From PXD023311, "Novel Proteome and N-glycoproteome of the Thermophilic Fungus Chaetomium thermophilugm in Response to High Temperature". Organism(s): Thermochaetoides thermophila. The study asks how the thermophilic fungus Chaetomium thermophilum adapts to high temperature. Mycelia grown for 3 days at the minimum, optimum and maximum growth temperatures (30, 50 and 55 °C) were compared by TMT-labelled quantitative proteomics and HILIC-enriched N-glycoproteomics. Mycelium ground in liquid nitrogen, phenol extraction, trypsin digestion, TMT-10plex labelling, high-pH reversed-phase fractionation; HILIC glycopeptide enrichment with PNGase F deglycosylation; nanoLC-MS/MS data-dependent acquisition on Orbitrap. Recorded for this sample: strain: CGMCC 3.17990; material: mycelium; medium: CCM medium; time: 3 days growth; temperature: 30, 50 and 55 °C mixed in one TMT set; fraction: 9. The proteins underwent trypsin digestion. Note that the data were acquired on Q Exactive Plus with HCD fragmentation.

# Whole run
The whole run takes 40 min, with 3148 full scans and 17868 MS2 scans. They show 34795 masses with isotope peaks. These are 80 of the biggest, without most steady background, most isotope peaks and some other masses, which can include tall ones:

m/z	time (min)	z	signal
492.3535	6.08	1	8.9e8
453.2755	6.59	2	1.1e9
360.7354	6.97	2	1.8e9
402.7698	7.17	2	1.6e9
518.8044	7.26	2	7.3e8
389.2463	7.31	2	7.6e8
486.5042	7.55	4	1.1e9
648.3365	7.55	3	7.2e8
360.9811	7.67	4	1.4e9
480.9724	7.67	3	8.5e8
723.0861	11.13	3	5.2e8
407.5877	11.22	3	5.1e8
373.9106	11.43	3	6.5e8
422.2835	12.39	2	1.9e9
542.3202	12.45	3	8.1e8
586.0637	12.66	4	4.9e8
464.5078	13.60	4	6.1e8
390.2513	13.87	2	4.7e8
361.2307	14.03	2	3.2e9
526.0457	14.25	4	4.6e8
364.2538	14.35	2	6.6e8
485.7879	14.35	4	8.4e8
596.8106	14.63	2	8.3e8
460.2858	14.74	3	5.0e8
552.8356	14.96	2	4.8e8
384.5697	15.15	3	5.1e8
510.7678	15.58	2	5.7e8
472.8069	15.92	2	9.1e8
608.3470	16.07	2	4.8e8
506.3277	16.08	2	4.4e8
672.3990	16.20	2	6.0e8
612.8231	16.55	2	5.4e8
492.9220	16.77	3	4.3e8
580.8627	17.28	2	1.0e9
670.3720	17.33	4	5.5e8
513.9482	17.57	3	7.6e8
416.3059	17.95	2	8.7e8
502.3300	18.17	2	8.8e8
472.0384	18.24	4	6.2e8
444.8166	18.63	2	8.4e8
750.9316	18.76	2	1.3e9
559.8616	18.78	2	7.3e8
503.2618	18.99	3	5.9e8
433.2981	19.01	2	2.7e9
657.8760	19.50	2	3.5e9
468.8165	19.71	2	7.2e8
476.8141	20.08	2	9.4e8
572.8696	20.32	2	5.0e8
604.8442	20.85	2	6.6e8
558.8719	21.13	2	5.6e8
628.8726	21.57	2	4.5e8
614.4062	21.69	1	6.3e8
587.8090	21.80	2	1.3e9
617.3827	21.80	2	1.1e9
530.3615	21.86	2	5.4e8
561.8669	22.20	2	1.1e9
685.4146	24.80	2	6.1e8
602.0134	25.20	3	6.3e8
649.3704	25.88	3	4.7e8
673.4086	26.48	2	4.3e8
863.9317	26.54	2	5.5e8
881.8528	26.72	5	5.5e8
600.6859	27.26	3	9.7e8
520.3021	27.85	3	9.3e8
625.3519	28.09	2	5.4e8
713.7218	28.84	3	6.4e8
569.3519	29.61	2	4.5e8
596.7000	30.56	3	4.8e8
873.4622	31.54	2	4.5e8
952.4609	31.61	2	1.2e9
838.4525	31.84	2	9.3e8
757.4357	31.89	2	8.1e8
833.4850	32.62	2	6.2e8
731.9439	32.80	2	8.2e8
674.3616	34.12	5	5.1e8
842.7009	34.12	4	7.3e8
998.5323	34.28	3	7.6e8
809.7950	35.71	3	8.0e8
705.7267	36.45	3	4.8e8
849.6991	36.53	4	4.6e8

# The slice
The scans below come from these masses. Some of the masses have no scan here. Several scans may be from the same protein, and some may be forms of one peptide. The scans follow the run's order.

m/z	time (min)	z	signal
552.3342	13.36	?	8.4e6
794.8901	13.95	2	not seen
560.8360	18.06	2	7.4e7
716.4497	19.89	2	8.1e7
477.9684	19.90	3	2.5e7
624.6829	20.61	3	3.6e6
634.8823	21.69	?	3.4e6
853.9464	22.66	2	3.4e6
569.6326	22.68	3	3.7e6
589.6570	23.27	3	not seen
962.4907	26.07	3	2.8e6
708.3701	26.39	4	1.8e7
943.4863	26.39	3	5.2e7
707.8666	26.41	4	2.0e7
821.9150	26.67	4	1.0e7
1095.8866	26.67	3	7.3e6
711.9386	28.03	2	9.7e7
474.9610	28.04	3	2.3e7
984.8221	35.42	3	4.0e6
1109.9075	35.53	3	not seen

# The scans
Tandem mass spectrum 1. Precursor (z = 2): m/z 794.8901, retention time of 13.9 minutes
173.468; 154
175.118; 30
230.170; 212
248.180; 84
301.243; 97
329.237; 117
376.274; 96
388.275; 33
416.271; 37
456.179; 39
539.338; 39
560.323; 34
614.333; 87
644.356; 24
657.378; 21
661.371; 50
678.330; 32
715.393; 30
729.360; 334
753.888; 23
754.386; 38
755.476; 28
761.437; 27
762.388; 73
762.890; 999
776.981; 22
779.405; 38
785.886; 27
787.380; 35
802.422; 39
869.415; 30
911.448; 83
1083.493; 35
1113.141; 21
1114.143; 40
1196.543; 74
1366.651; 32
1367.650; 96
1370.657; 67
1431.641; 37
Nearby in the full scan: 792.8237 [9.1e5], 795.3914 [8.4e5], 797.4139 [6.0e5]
Proposed sequence: [TMT6plex]-VSM[Oxidation]DDPC[Carbamidomethyl]YK[TMT6plex] (confident)
Protein: Uncharacterized protein (CTHT_0026480, G0S6J9, Chaetomium thermophilum)
Fragment assignments:
173.468; 154 ?
175.118; 30 ?
230.170; 212 cleaved tag
248.180; 84 ?
301.243; 97 a1
329.237; 117 b1
376.274; 96 y1
388.275; 33 a2
416.271; 37 b2
456.179; 39 ?
539.338; 39 y2
560.323; 34 ?
614.333; 87 b4-CH4SO
644.356; 24 ?
657.378; 21 ?
661.371; 50 ?
678.330; 32 b4
715.393; 30 ?
729.360; 334 b5-CH4SO
753.888; 23 ?
754.386; 38 ?
755.476; 28 ?
761.437; 27 ?
762.388; 73 ?
762.890; 999 parent-CH4SO^2
776.981; 22 ?
779.405; 38 ?
785.886; 27 parent-H2O^2
787.380; 35 ?
802.422; 39 ?
869.415; 30 ?
911.448; 83 y5
1083.493; 35 ?
1113.141; 21 ?
1114.143; 40 ?
1196.543; 74 y8-CH4SO
1366.651; 32 ?
1367.650; 96 ?
1370.657; 67 ?
1431.641; 37 ?

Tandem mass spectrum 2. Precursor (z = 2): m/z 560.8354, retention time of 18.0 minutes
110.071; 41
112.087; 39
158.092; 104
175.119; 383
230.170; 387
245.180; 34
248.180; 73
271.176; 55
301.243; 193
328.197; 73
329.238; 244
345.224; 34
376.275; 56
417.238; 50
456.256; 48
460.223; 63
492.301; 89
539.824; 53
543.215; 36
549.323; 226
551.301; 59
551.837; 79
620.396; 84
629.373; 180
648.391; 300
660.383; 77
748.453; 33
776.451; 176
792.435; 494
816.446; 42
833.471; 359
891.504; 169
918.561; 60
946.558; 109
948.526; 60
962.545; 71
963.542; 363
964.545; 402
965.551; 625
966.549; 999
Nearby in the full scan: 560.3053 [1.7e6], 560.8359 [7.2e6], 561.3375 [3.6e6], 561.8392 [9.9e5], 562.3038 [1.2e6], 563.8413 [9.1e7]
Proposed sequence: [TMT6plex]-VYGVQGLR (confident)
Protein: Uncharacterized protein (CTHT_0048040, G0SAW6, Chaetomium thermophilum)
Fragment assignments:
110.071; 41 ?
112.087; 39 immonium R-NH3
158.092; 104 y1-NH3
175.119; 383 y1
230.170; 387 cleaved tag
245.180; 34 ?
248.180; 73 ?
271.176; 55 y2-NH3
301.243; 193 a1
328.197; 73 y3-NH3
329.238; 244 b1
345.224; 34 y3
376.275; 56 ?
417.238; 50 ?
456.256; 48 y4-NH3
460.223; 63 ?
492.301; 89 b2
539.824; 53 ?
543.215; 36 ?
549.323; 226 b3
551.301; 59 ?
551.837; 79 parent-H2O^2
620.396; 84 a4
629.373; 180 y6
648.391; 300 b4
660.383; 77 ?
748.453; 33 a5
776.451; 176 b5
792.435; 494 y7
816.446; 42 b6-NH3
833.471; 359 b6
891.504; 169 ?
918.561; 60 a7
946.558; 109 b7
948.526; 60 ?
962.545; 71 ?
963.542; 363 ?
964.545; 402 ?
965.551; 625 ?
966.549; 999 ?

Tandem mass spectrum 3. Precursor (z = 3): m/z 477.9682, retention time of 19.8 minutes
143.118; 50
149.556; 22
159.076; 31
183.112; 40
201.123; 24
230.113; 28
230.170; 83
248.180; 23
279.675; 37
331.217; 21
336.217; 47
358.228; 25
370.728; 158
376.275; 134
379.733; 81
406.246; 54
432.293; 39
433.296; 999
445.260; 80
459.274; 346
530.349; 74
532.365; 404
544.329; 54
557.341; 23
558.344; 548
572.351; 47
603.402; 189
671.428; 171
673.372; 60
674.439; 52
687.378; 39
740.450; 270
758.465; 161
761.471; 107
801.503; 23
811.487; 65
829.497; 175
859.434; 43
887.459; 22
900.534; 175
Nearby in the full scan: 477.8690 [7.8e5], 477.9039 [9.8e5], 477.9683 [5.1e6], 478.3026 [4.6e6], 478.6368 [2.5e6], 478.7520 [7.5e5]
Proposed sequence: [TMT6plex]-TQVLSAAVGK[TMT6plex] (confident)
Protein: Eukaryotic translation initiation factor 3 subunit E (INT6, G0S383, Chaetomium thermophilum)
Fragment assignments:
143.118; 50 ?
149.556; 22 ?
159.076; 31 int(SA)
183.112; 40 int(LS-H2O)
201.123; 24 int(LS)
230.113; 28 int(SAA)
230.170; 83 cleaved tag
248.180; 23 ?
279.675; 37 ?
331.217; 21 b1
336.217; 47 ?
358.228; 25 ?
370.728; 158 ?
376.275; 134 y1
379.733; 81 ?
406.246; 54 ?
432.293; 39 ?
433.296; 999 y2
445.260; 80 ?
459.274; 346 b2
530.349; 74 a3
532.365; 404 y3
544.329; 54 ?
557.341; 23 ?
558.344; 548 b3
572.351; 47 ?
603.402; 189 y4
671.428; 171 b4
673.372; 60 ?
674.439; 52 y5
687.378; 39 ?
740.450; 270 b5-H2O
758.465; 161 b5
761.471; 107 y6
801.503; 23 a6
811.487; 65 b6-H2O
829.497; 175 b6
859.434; 43 ?
887.459; 22 ?
900.534; 175 b7

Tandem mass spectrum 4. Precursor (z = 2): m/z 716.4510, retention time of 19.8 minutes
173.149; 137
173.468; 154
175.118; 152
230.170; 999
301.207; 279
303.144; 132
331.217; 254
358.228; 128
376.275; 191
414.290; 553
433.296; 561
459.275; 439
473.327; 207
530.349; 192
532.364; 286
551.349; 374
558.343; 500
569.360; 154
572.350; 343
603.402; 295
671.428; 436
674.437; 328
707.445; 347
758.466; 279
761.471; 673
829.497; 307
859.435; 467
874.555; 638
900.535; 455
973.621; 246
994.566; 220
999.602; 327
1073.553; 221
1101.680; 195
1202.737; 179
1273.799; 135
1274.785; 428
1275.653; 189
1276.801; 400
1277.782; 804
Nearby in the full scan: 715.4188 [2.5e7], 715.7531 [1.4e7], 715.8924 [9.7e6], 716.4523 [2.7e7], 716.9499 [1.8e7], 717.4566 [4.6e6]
Same neutral mass as scan 3, in a different charge state and at about the same time. Shared peaks include that scan's b6, b7, y1, y2, y3, y4, y5 and y6.
Proposed sequence: [TMT6plex]-TQVLSAAVGK[TMT6plex] (confident)
Protein: Eukaryotic translation initiation factor 3 subunit E (INT6, G0S383, Chaetomium thermophilum)
Fragment assignments:
173.149; 137 ?
173.468; 154 ?
175.118; 152 ?
230.170; 999 cleaved tag
301.207; 279 ?
303.144; 132 ?
331.217; 254 b1
358.228; 128 ?
376.275; 191 y1
414.290; 553 ?
433.296; 561 y2
459.275; 439 b2
473.327; 207 ?
530.349; 192 a3
532.364; 286 y3
551.349; 374 y9^2
558.343; 500 b3
569.360; 154 ?
572.350; 343 ?
603.402; 295 y4
671.428; 436 b4
674.437; 328 y5
707.445; 347 parent-H2O^2
758.466; 279 b5
761.471; 673 y6
829.497; 307 b6
859.435; 467 ?
874.555; 638 y7
900.535; 455 b7
973.621; 246 y8
994.566; 220 ?
999.602; 327 b8
1073.553; 221 ?
1101.680; 195 y9
1202.737; 179 ?
1273.799; 135 ?
1274.785; 428 ?
1275.653; 189 ?
1276.801; 400 ?
1277.782; 804 ?

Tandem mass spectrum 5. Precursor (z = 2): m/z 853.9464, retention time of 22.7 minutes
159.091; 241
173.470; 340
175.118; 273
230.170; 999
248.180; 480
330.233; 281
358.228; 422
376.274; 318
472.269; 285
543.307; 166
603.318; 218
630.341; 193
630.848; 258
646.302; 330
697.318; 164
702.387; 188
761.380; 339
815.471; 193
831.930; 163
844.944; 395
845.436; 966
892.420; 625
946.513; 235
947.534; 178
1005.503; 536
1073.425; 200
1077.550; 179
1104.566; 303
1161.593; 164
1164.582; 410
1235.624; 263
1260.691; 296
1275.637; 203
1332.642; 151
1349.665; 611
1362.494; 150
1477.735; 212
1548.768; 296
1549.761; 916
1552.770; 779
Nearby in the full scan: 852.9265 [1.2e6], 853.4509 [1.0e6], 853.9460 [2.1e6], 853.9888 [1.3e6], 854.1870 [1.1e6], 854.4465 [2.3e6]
Proposed sequence: [TMT6plex]-QNASMMLVGNVTGR (confident)
Protein: ribose-phosphate diphosphokinase (CTHT_0004740, G0RXY6, Chaetomium thermophilum)
Fragment assignments:
159.091; 241 ?
173.470; 340 ?
175.118; 273 y1
230.170; 999 cleaved tag
248.180; 480 ?
330.233; 281 a1
358.228; 422 b1
376.274; 318 ?
472.269; 285 b2
543.307; 166 b3
603.318; 218 y6
630.341; 193 b4
630.848; 258 ?
646.302; 330 ?
697.318; 164 ?
702.387; 188 y7
761.380; 339 b5
815.471; 193 y8
831.930; 163 ?
844.944; 395 parent-H2O^2
845.436; 966 parent-NH3^2
892.420; 625 b6
946.513; 235 y9
947.534; 178 ?
1005.503; 536 b7
1073.425; 200 ?
1077.550; 179 y10
1104.566; 303 b8
1161.593; 164 b9
1164.582; 410 y11
1235.624; 263 y12
1260.691; 296 ?
1275.637; 203 b10
1332.642; 151 y13-NH3
1349.665; 611 y13
1362.494; 150 ?
1477.735; 212 ?
1548.768; 296 ?
1549.761; 916 ?
1552.770; 779 ?

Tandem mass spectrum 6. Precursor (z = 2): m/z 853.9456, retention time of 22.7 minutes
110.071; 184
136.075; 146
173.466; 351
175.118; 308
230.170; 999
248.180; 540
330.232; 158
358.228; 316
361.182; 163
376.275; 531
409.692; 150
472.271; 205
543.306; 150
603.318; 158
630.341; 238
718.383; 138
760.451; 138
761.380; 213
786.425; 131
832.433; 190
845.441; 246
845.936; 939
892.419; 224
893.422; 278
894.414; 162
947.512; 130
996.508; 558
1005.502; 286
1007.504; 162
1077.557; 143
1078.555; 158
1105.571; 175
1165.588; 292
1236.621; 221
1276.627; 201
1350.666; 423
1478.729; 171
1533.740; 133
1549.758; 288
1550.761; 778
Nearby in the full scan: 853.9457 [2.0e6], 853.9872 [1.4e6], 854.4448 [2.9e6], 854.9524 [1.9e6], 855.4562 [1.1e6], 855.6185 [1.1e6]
Same precursor as scan 5 and at about the same time. Recurring here: that scan's b3, b4, b5, b6, b7, y1, y6 and y10.
Proposed sequence: [TMT6plex]-QNASMMLVGNVTGR (confident)
Protein: ribose-phosphate diphosphokinase (CTHT_0004740, G0RXY6, Chaetomium thermophilum)
Fragment assignments:
110.071; 184 ?
136.075; 146 ?
173.466; 351 ?
175.118; 308 y1
230.170; 999 cleaved tag
248.180; 540 ?
330.232; 158 a1
358.228; 316 b1
361.182; 163 ?
376.275; 531 ?
409.692; 150 ?
472.271; 205 b2
543.306; 150 b3
603.318; 158 y6
630.341; 238 b4
718.383; 138 ?
760.451; 138 ?
761.380; 213 b5
786.425; 131 ?
832.433; 190 ?
845.441; 246 parent-NH3^2
845.936; 939 ?
892.419; 224 b6
893.422; 278 ?
894.414; 162 ?
947.512; 130 ?
996.508; 558 ?
1005.502; 286 b7
1007.504; 162 ?
1077.557; 143 y10
1078.555; 158 y10 isotope
1105.571; 175 ?
1165.588; 292 ?
1236.621; 221 ?
1276.627; 201 ?
1350.666; 423 ?
1478.729; 171 ?
1533.740; 133 ?
1549.758; 288 ?
1550.761; 778 ?

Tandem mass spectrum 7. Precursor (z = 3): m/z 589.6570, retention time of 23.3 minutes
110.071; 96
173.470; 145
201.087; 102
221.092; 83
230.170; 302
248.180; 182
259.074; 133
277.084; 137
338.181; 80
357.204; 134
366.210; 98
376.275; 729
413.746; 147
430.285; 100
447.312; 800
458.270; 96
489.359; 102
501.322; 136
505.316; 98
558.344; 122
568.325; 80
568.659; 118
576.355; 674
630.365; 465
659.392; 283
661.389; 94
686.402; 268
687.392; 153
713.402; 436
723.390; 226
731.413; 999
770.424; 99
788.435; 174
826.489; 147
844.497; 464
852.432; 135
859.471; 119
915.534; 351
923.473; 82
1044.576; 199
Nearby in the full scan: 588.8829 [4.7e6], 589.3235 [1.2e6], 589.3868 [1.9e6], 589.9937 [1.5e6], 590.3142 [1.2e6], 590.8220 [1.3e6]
Proposed sequence: [TMT6plex]-SIAETLAEM[Oxidation]EAK[TMT6plex] (confident)
Protein: Isocitrate lyase (CTHT_0010800, G0S0P9, Chaetomium thermophilum)
Fragment assignments:
110.071; 96 ?
173.470; 145 ?
201.087; 102 int(AE)
221.092; 83 ?
230.170; 302 cleaved tag
248.180; 182 ?
259.074; 133 int(EM[Oxidation]-H2O)
277.084; 137 int(EM[Oxidation])
338.181; 80 ?
357.204; 134 ?
366.210; 98 ?
376.275; 729 y1
413.746; 147 ?
430.285; 100 b2
447.312; 800 y2
458.270; 96 ?
489.359; 102 ?
501.322; 136 b3
505.316; 98 ?
558.344; 122 y3-H2O
568.325; 80 parent-CH4SO^3
568.659; 118 parent-CH4SO^3 isotope
576.355; 674 y3
630.365; 465 b4
659.392; 283 y4-CH4SO
661.389; 94 ?
686.402; 268 ?
687.392; 153 ?
713.402; 436 b5-H2O
723.390; 226 y4
731.413; 999 b5
770.424; 99 ?
788.435; 174 y5-CH4SO
826.489; 147 b6-H2O
844.497; 464 b6
852.432; 135 y5
859.471; 119 y6-CH4SO
915.534; 351 b7
923.473; 82 y6
1044.576; 199 b8

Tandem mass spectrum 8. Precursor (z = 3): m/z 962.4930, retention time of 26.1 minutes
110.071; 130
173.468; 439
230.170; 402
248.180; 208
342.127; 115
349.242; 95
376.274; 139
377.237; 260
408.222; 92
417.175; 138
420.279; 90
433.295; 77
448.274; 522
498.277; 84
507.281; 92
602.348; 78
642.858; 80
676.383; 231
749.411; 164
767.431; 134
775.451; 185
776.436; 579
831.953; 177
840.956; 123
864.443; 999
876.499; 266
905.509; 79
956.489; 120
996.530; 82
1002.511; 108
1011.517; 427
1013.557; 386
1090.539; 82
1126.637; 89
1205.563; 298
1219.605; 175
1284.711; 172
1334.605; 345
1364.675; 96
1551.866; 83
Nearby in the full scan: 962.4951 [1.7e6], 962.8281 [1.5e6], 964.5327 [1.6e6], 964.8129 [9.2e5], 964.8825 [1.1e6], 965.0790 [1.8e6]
Proposed sequence: [TMT6plex]-FAPGFDPEDEPGLGTIHTVNE[Carbamidomethyl]K[TMT6plex] (likely)
Protein: Peptidase M20 dimerisation domain-containing protein (CTHT_0031810, G0S4V5, Chaetomium thermophilum), if the peptide is right
Fragment assignments:
110.071; 130 immonium H
173.468; 439 ?
230.170; 402 cleaved tag
248.180; 208 ?
342.127; 115 int(DPE)
349.242; 95 a1
376.274; 139 y1
377.237; 260 b1
408.222; 92 ?
417.175; 138 int(PGFD)
420.279; 90 a2
433.295; 77 ?
448.274; 522 b2
498.277; 84 y6-H2O^2
507.281; 92 y6^2
602.348; 78 b4
642.858; 80 y9^2
676.383; 231 y3
749.411; 164 b5
767.431; 134 y12-H2O^2
775.451; 185 y4
776.436; 579 y12^2
831.953; 177 y13-H2O^2
840.956; 123 y13^2
864.443; 999 b6
876.499; 266 y5
905.509; 79 ?
956.489; 120 parent-H2O^3
996.530; 82 y6-NH3
1002.511; 108 y16-H2O^2
1011.517; 427 y16^2
1013.557; 386 y6
1090.539; 82 b8
1126.637; 89 y7
1205.563; 298 b9
1219.605; 175 y20^2
1284.711; 172 y9
1334.605; 345 b10
1364.675; 96 ?
1551.866; 83 y12

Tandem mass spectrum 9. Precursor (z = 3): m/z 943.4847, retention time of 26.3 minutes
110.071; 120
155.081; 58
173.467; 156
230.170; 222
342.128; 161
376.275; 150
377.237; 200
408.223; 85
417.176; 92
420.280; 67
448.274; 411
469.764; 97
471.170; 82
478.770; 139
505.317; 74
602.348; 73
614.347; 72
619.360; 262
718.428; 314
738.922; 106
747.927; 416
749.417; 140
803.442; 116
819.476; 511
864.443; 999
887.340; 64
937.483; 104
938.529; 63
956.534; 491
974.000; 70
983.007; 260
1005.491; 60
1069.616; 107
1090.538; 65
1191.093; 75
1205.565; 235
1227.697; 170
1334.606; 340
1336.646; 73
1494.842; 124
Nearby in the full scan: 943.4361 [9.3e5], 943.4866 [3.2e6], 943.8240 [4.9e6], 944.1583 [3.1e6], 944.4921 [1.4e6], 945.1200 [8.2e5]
Proposed sequence: [TMT6plex]-FAPGFDPEDEPGLGTIHTVNEK[TMT6plex] (confident)
Protein: Peptidase M20 dimerisation domain-containing protein (CTHT_0031810, G0S4V5, Chaetomium thermophilum)
Fragment assignments:
110.071; 120 immonium H
155.081; 58 int(PG)
173.467; 156 ?
230.170; 222 cleaved tag
342.128; 161 int(DPE)
376.275; 150 y1
377.237; 200 b1
408.223; 85 ?
417.176; 92 int(PGFD)
420.280; 67 a2
448.274; 411 b2
469.764; 97 y6-H2O^2
471.170; 82 int(PEDE)
478.770; 139 y6^2
505.317; 74 y2
602.348; 73 b4
614.347; 72 y9^2
619.360; 262 y3
718.428; 314 y4
738.922; 106 y12-H2O^2
747.927; 416 y12^2
749.417; 140 b5
803.442; 116 y13-H2O^2
819.476; 511 y5
864.443; 999 b6
887.340; 64 ?
937.483; 104 parent-H2O^3
938.529; 63 y6-H2O
956.534; 491 y6
974.000; 70 y16-H2O^2
983.007; 260 y16^2
1005.491; 60 b17^2
1069.616; 107 y7
1090.538; 65 b8
1191.093; 75 y20^2
1205.565; 235 b9
1227.697; 170 y9
1334.606; 340 b10
1336.646; 73 ?
1494.842; 124 y12

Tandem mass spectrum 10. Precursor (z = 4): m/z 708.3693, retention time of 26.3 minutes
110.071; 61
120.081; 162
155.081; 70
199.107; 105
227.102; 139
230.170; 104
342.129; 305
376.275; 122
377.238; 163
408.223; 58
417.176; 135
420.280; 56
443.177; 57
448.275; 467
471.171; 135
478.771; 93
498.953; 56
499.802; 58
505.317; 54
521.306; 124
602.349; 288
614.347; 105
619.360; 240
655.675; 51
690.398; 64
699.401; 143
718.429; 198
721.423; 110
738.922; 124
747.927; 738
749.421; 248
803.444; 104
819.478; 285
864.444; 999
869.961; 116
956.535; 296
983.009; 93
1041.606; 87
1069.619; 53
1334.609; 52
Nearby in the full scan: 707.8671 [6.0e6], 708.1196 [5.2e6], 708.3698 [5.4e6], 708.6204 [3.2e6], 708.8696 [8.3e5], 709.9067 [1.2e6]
Proposed sequence: [TMT6plex]-FAPGFDPEDEPGLGTIHTVNEK[TMT6plex] via the M+2 peak (confident)
Protein: Peptidase M20 dimerisation domain-containing protein (CTHT_0031810, G0S4V5, Chaetomium thermophilum)
Fragment assignments:
110.071; 61 immonium H
120.081; 162 immonium F
155.081; 70 int(PG)
199.107; 105 int(PE-CO)
227.102; 139 int(PE)
230.170; 104 cleaved tag
342.129; 305 int(DPE)
376.275; 122 y1
377.238; 163 b1
408.223; 58 ?
417.176; 135 int(PGFD)
420.280; 56 a2
443.177; 57 ?
448.275; 467 b2
471.171; 135 int(PEDE)
478.771; 93 y6^2
498.953; 56 y12^3
499.802; 58 ?
505.317; 54 y2
521.306; 124 ?
602.349; 288 b4
614.347; 105 y9^2
619.360; 240 y3
655.675; 51 y16^3
690.398; 64 y11-H2O^2
699.401; 143 y11^2
718.429; 198 y4
721.423; 110 a5
738.922; 124 y12-H2O^2
747.927; 738 y12^2
749.421; 248 b5
803.444; 104 y13-H2O^2
819.478; 285 y5
864.444; 999 b6
869.961; 116 y14^2
956.535; 296 y6
983.009; 93 y16^2
1041.606; 87 ?
1069.619; 53 y7
1334.609; 52 b10

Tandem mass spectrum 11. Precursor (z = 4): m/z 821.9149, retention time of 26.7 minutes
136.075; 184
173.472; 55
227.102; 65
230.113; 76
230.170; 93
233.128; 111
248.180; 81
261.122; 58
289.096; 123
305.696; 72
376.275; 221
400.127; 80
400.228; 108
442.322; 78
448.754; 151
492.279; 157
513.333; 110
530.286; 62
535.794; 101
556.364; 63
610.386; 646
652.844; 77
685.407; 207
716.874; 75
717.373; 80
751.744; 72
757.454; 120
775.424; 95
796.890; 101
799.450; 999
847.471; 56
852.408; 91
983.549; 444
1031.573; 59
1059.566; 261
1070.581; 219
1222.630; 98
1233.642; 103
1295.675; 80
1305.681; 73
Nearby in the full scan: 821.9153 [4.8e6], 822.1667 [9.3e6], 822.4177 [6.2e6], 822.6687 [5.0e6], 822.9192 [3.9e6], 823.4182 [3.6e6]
Proposed sequence: [TMT6plex]-LVNENPYYTQLQC[Carbamidomethyl]GAAYSPEFPHK[TMT6plex] (confident)
Protein: Peptidase M20 dimerisation domain-containing protein (CTHT_0031810, G0S4V5, Chaetomium thermophilum)
Fragment assignments:
136.075; 184 immonium Y
173.472; 55 ?
227.102; 65 int(PE)
230.113; 76 int(TQ)
230.170; 93 cleaved tag
233.128; 111 int(PY-CO)
248.180; 81 ?
261.122; 58 int(PY)
289.096; 123 int(QC[Carbamidomethyl])
305.696; 72 y3^2
376.275; 221 y1
400.127; 80 ?
400.228; 108 ?
442.322; 78 b2
448.754; 151 ?
492.279; 157 y6^2
513.333; 110 y2
530.286; 62 ?
535.794; 101 y7^2
556.364; 63 b3
610.386; 646 y3
652.844; 77 y9^2
685.407; 207 b4
716.874; 75 y11^2
717.373; 80 y11^2 isotope
751.744; 72 ?
757.454; 120 y4
775.424; 95 ?
796.890; 101 y12^2
799.450; 999 b5
847.471; 56 ?
852.408; 91 y13-NH3^2
983.549; 444 y6
1031.573; 59 a7
1059.566; 261 b7
1070.581; 219 y7
1222.630; 98 b8
1233.642; 103 y8
1295.675; 80 ?
1305.681; 73 ?

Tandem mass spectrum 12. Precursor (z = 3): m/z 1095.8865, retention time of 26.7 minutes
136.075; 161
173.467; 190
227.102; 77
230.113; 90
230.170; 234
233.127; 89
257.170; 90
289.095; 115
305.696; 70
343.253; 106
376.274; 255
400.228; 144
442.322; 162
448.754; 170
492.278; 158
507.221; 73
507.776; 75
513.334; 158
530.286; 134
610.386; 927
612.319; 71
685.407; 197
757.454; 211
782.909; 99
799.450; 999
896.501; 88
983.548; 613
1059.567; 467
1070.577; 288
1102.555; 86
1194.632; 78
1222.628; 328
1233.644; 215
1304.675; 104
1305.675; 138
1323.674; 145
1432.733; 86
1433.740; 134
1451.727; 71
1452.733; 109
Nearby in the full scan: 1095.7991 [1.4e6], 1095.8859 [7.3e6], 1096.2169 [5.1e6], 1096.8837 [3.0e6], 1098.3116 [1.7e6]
Proposed sequence: [TMT6plex]-LVNENPYYTQLQC[Carbamidomethyl]GAAYSPEFPHK[TMT6plex] via the M+1 peak (confident)
Protein: Peptidase M20 dimerisation domain-containing protein (CTHT_0031810, G0S4V5, Chaetomium thermophilum)
Fragment assignments:
136.075; 161 immonium Y
173.467; 190 ?
227.102; 77 int(PE)
230.113; 90 int(TQ)
230.170; 234 cleaved tag
233.127; 89 ?
257.170; 90 y2^2
289.095; 115 int(QC[Carbamidomethyl])
305.696; 70 y3^2
343.253; 106 b1
376.274; 255 y1
400.228; 144 ?
442.322; 162 b2
448.754; 170 ?
492.278; 158 y6^2
507.221; 73 ?
507.776; 75 ?
513.334; 158 y2
530.286; 134 ?
610.386; 927 y3
612.319; 71 ?
685.407; 197 b4
757.454; 211 y4
782.909; 99 ?
799.450; 999 b5
896.501; 88 b6
983.548; 613 y6
1059.567; 467 b7
1070.577; 288 y7
1102.555; 86 ?
1194.632; 78 a8
1222.628; 328 b8
1233.644; 215 y8
1304.675; 104 y9
1305.675; 138 b9-H2O
1323.674; 145 b9
1432.733; 86 y11
1433.740; 134 y11 isotope
1451.727; 71 b10
1452.733; 109 b10 isotope

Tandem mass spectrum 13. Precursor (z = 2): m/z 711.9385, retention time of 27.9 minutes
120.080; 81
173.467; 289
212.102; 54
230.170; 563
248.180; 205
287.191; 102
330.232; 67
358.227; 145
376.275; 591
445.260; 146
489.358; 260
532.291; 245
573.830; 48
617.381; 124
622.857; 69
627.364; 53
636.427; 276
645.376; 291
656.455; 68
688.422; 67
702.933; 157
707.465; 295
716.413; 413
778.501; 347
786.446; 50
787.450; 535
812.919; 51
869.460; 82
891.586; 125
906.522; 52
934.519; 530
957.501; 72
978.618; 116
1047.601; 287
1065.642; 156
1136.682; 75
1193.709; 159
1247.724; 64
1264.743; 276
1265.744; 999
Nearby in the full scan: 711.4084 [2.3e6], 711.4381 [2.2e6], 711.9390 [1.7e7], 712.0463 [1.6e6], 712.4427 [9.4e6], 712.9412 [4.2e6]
Proposed sequence: [TMT6plex]-GASSLAAFIK[TMT6plex] (confident)
Protein: Peptidase M20 dimerisation domain-containing protein (CTHT_0031810, G0S4V5, Chaetomium thermophilum)
Fragment assignments:
120.080; 81 immonium F
173.467; 289 ?
212.102; 54 ?
230.170; 563 cleaved tag
248.180; 205 ?
287.191; 102 b1
330.232; 67 a2
358.227; 145 b2
376.275; 591 y1
445.260; 146 b3
489.358; 260 y2
532.291; 245 b4
573.830; 48 ?
617.381; 124 a5
622.857; 69 ?
627.364; 53 b5-H2O
636.427; 276 y3
645.376; 291 b5
656.455; 68 ?
688.422; 67 a6
702.933; 157 parent-H2O^2
707.465; 295 y4
716.413; 413 b6
778.501; 347 y5
786.446; 50 ?
787.450; 535 b7
812.919; 51 ?
869.460; 82 ?
891.586; 125 y6
906.522; 52 a8
934.519; 530 b8
957.501; 72 ?
978.618; 116 y7
1047.601; 287 b9
1065.642; 156 y8
1136.682; 75 y9
1193.709; 159 ?
1247.724; 64 ?
1264.743; 276 ?
1265.744; 999 ?

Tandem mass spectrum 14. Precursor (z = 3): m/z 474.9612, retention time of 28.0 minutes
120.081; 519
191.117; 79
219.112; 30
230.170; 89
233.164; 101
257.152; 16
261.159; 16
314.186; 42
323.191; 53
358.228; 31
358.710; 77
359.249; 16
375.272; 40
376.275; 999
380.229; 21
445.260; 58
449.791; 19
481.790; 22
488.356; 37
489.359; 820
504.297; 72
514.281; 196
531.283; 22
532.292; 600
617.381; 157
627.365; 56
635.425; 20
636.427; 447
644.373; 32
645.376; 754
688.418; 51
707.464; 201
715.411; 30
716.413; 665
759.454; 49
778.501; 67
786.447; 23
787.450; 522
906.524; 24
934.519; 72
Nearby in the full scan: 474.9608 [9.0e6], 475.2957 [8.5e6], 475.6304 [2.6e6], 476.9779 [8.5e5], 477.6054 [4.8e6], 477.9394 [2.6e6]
The same neutral mass as scan 13, in a different charge state and at about the same time. Shared peaks include scan 13's b6, b7, b8, y1, y2, y3, y4 and y5.
Proposed sequence: [TMT6plex]-GASSLAAFIK[TMT6plex] (confident)
Protein: Peptidase M20 dimerisation domain-containing protein (CTHT_0031810, G0S4V5, Chaetomium thermophilum)
Fragment assignments:
120.081; 519 immonium F
191.117; 79 int(AF-CO)
219.112; 30 int(AF)
230.170; 89 cleaved tag
233.164; 101 int(FI-CO)
257.152; 16 ?
261.159; 16 int(FI)
314.186; 42 ?
323.191; 53 ?
358.228; 31 b2
358.710; 77 ?
359.249; 16 y1-NH3
375.272; 40 ?
376.275; 999 y1
380.229; 21 ?
445.260; 58 b3
449.791; 19 ?
481.790; 22 ?
488.356; 37 ?
489.359; 820 y2
504.297; 72 a4
514.281; 196 b4-H2O
531.283; 22 ?
532.292; 600 b4
617.381; 157 a5
627.365; 56 b5-H2O
635.425; 20 ?
636.427; 447 y3
644.373; 32 ?
645.376; 754 b5
688.418; 51 a6
707.464; 201 y4
715.411; 30 ?
716.413; 665 b6
759.454; 49 a7
778.501; 67 y5
786.447; 23 ?
787.450; 522 b7
906.524; 24 a8
934.519; 72 b8

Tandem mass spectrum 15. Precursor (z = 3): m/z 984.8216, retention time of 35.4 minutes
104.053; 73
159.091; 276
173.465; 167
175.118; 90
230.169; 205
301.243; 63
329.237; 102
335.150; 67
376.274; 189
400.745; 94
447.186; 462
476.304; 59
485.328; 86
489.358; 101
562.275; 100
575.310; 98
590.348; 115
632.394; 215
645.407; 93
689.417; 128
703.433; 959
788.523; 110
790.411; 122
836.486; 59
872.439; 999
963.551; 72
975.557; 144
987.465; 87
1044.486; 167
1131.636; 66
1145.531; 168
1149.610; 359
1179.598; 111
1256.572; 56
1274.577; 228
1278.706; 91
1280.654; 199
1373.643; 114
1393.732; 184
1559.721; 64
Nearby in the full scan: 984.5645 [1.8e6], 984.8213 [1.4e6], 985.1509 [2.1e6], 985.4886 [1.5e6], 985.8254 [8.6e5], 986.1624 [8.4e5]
Proposed sequence: [TMT6plex]-ALAFAPYADMLWVETGDPNVQVC[Carbamidomethyl]R (confident)
Protein: Isocitrate lyase (CTHT_0010800, G0S0P9, Chaetomium thermophilum)
Fragment assignments:
104.053; 73 immonium M
159.091; 276 immonium W
173.465; 167 ?
175.118; 90 y1
230.169; 205 cleaved tag
301.243; 63 ?
329.237; 102 ?
335.150; 67 y2
376.274; 189 ?
400.745; 94 ?
447.186; 462 int(PYAD)
476.304; 59 ?
485.328; 86 b3
489.358; 101 ?
562.275; 100 y4
575.310; 98 ?
590.348; 115 ?
632.394; 215 b4
645.407; 93 ?
689.417; 128 ?
703.433; 959 b5
788.523; 110 ?
790.411; 122 ?
836.486; 59 ?
872.439; 999 y7
963.551; 72 b7
975.557; 144 ?
987.465; 87 y8
1044.486; 167 y9
1131.636; 66 ?
1145.531; 168 y10
1149.610; 359 b9
1179.598; 111 ?
1256.572; 56 y11-H2O
1274.577; 228 y11
1278.706; 91 ?
1280.654; 199 b10
1373.643; 114 y12
1393.732; 184 b11
1559.721; 64 y13

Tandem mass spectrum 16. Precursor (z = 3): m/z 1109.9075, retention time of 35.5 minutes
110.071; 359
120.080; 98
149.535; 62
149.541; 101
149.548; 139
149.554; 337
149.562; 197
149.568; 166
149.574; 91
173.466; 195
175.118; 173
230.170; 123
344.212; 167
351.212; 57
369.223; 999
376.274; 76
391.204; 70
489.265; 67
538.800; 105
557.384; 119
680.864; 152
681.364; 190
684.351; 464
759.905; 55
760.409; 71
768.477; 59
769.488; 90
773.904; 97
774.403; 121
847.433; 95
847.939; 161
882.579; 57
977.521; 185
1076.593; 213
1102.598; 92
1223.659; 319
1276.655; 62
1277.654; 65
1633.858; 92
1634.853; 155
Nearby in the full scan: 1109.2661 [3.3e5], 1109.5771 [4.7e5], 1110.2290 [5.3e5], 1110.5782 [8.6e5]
Proposed sequence: [TMT6plex]-NPNEPPVVFHWFPFLGSTITYGIDPPR via the M+1 peak (probable)
Protein: Uncharacterized protein (CTHT_0058120, G0SCR1, Chaetomium thermophilum)
Fragment assignments:
110.071; 359 immonium H
120.080; 98 immonium F
149.535; 62 ?
149.541; 101 ?
149.548; 139 ?
149.554; 337 ?
149.562; 197 ?
149.568; 166 ?
149.574; 91 ?
173.466; 195 ?
175.118; 173 y1
230.170; 123 cleaved tag
344.212; 167 b1
351.212; 57 y3-H2O
369.223; 999 y3
376.274; 76 ?
391.204; 70 ?
489.265; 67 ?
538.800; 105 ?
557.384; 119 ?
680.864; 152 b10^2
681.364; 190 b10^2 isotope
684.351; 464 b4
759.905; 55 y14-H2O^2
760.409; 71 y14-H2O^2 isotope
768.477; 59 ?
769.488; 90 ?
773.904; 97 b11^2
774.403; 121 b11^2 isotope
847.433; 95 b12^2
847.939; 161 b12^2 isotope
882.579; 57 ?
977.521; 185 b7
1076.593; 213 b8
1102.598; 92 ?
1223.659; 319 b9
1276.655; 62 y12
1277.654; 65 y12 isotope
1633.858; 92 y15
1634.853; 155 y15 isotope

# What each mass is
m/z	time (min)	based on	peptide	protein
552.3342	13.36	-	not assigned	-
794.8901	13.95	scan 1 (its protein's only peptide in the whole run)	[TMT6plex]-VSM[Oxidation]DDPC[Carbamidomethyl]YK[TMT6plex]	Uncharacterized protein (G0S6J9) (rests on one peptide)
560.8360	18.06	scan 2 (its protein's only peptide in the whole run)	[TMT6plex]-VYGVQGLR	Uncharacterized protein (G0SAW6) (rests on one peptide)
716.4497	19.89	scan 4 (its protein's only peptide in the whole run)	[TMT6plex]-TQVLSAAVGK[TMT6plex]	INT6 (rests on one peptide)
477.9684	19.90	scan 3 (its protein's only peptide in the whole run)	[TMT6plex]-TQVLSAAVGK[TMT6plex]	INT6 (rests on one peptide)
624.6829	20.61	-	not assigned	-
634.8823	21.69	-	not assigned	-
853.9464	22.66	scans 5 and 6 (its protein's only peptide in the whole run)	[TMT6plex]-QNASMMLVGNVTGR	ribose-phosphate diphosphokinase (G0RXY6) (rests on one peptide)
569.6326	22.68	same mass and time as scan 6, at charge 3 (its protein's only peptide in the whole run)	[TMT6plex]-QNASMMLVGNVTGR	ribose-phosphate diphosphokinase (G0RXY6) (rests on one peptide)
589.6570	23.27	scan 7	[TMT6plex]-SIAETLAEM[Oxidation]EAK[TMT6plex]	Isocitrate lyase (G0S0P9)
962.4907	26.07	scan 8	[TMT6plex]-FAPGFDPEDEPGLGTIHTVNE[Carbamidomethyl]K[TMT6plex] (uncertain)	Peptidase M20 dimerisation domain-containing protein (G0S4V5), if the peptide is right
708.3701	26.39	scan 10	[TMT6plex]-FAPGFDPEDEPGLGTIHTVNEK[TMT6plex] via the M+2 peak	Peptidase M20 dimerisation domain-containing protein (G0S4V5)
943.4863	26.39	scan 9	[TMT6plex]-FAPGFDPEDEPGLGTIHTVNEK[TMT6plex]	Peptidase M20 dimerisation domain-containing protein (G0S4V5)
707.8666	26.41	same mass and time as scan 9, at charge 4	[TMT6plex]-FAPGFDPEDEPGLGTIHTVNEK[TMT6plex]	Peptidase M20 dimerisation domain-containing protein (G0S4V5)
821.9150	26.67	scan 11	[TMT6plex]-LVNENPYYTQLQC[Carbamidomethyl]GAAYSPEFPHK[TMT6plex]	Peptidase M20 dimerisation domain-containing protein (G0S4V5)
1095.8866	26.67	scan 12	[TMT6plex]-LVNENPYYTQLQC[Carbamidomethyl]GAAYSPEFPHK[TMT6plex] via the M+1 peak	Peptidase M20 dimerisation domain-containing protein (G0S4V5)
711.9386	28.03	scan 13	[TMT6plex]-GASSLAAFIK[TMT6plex]	Peptidase M20 dimerisation domain-containing protein (G0S4V5)
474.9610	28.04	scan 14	[TMT6plex]-GASSLAAFIK[TMT6plex]	Peptidase M20 dimerisation domain-containing protein (G0S4V5)
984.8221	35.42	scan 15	[TMT6plex]-ALAFAPYADMLWVETGDPNVQVC[Carbamidomethyl]R	Isocitrate lyase (G0S0P9)
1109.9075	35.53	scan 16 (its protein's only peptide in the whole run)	[TMT6plex]-NPNEPPVVFHWFPFLGSTITYGIDPPR via the M+1 peak	Uncharacterized protein (G0SCR1) (rests on one peptide)

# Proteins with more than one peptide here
- Scans 7 and 15: 2 peptides of Isocitrate lyase (CTHT_0010800, G0S0P9, Chaetomium thermophilum). These scans cover residues 300-311 and 410-433 of its 566 residues.
- Scans 9, 10, 11, 12, 13 and 14: 3 peptides of Peptidase M20 dimerisation domain-containing protein (CTHT_0031810, G0S4V5, Chaetomium thermophilum). These scans cover residues 256-265, 343-366 and 543-564 of its 589 residues. Scan 8 may belong here too.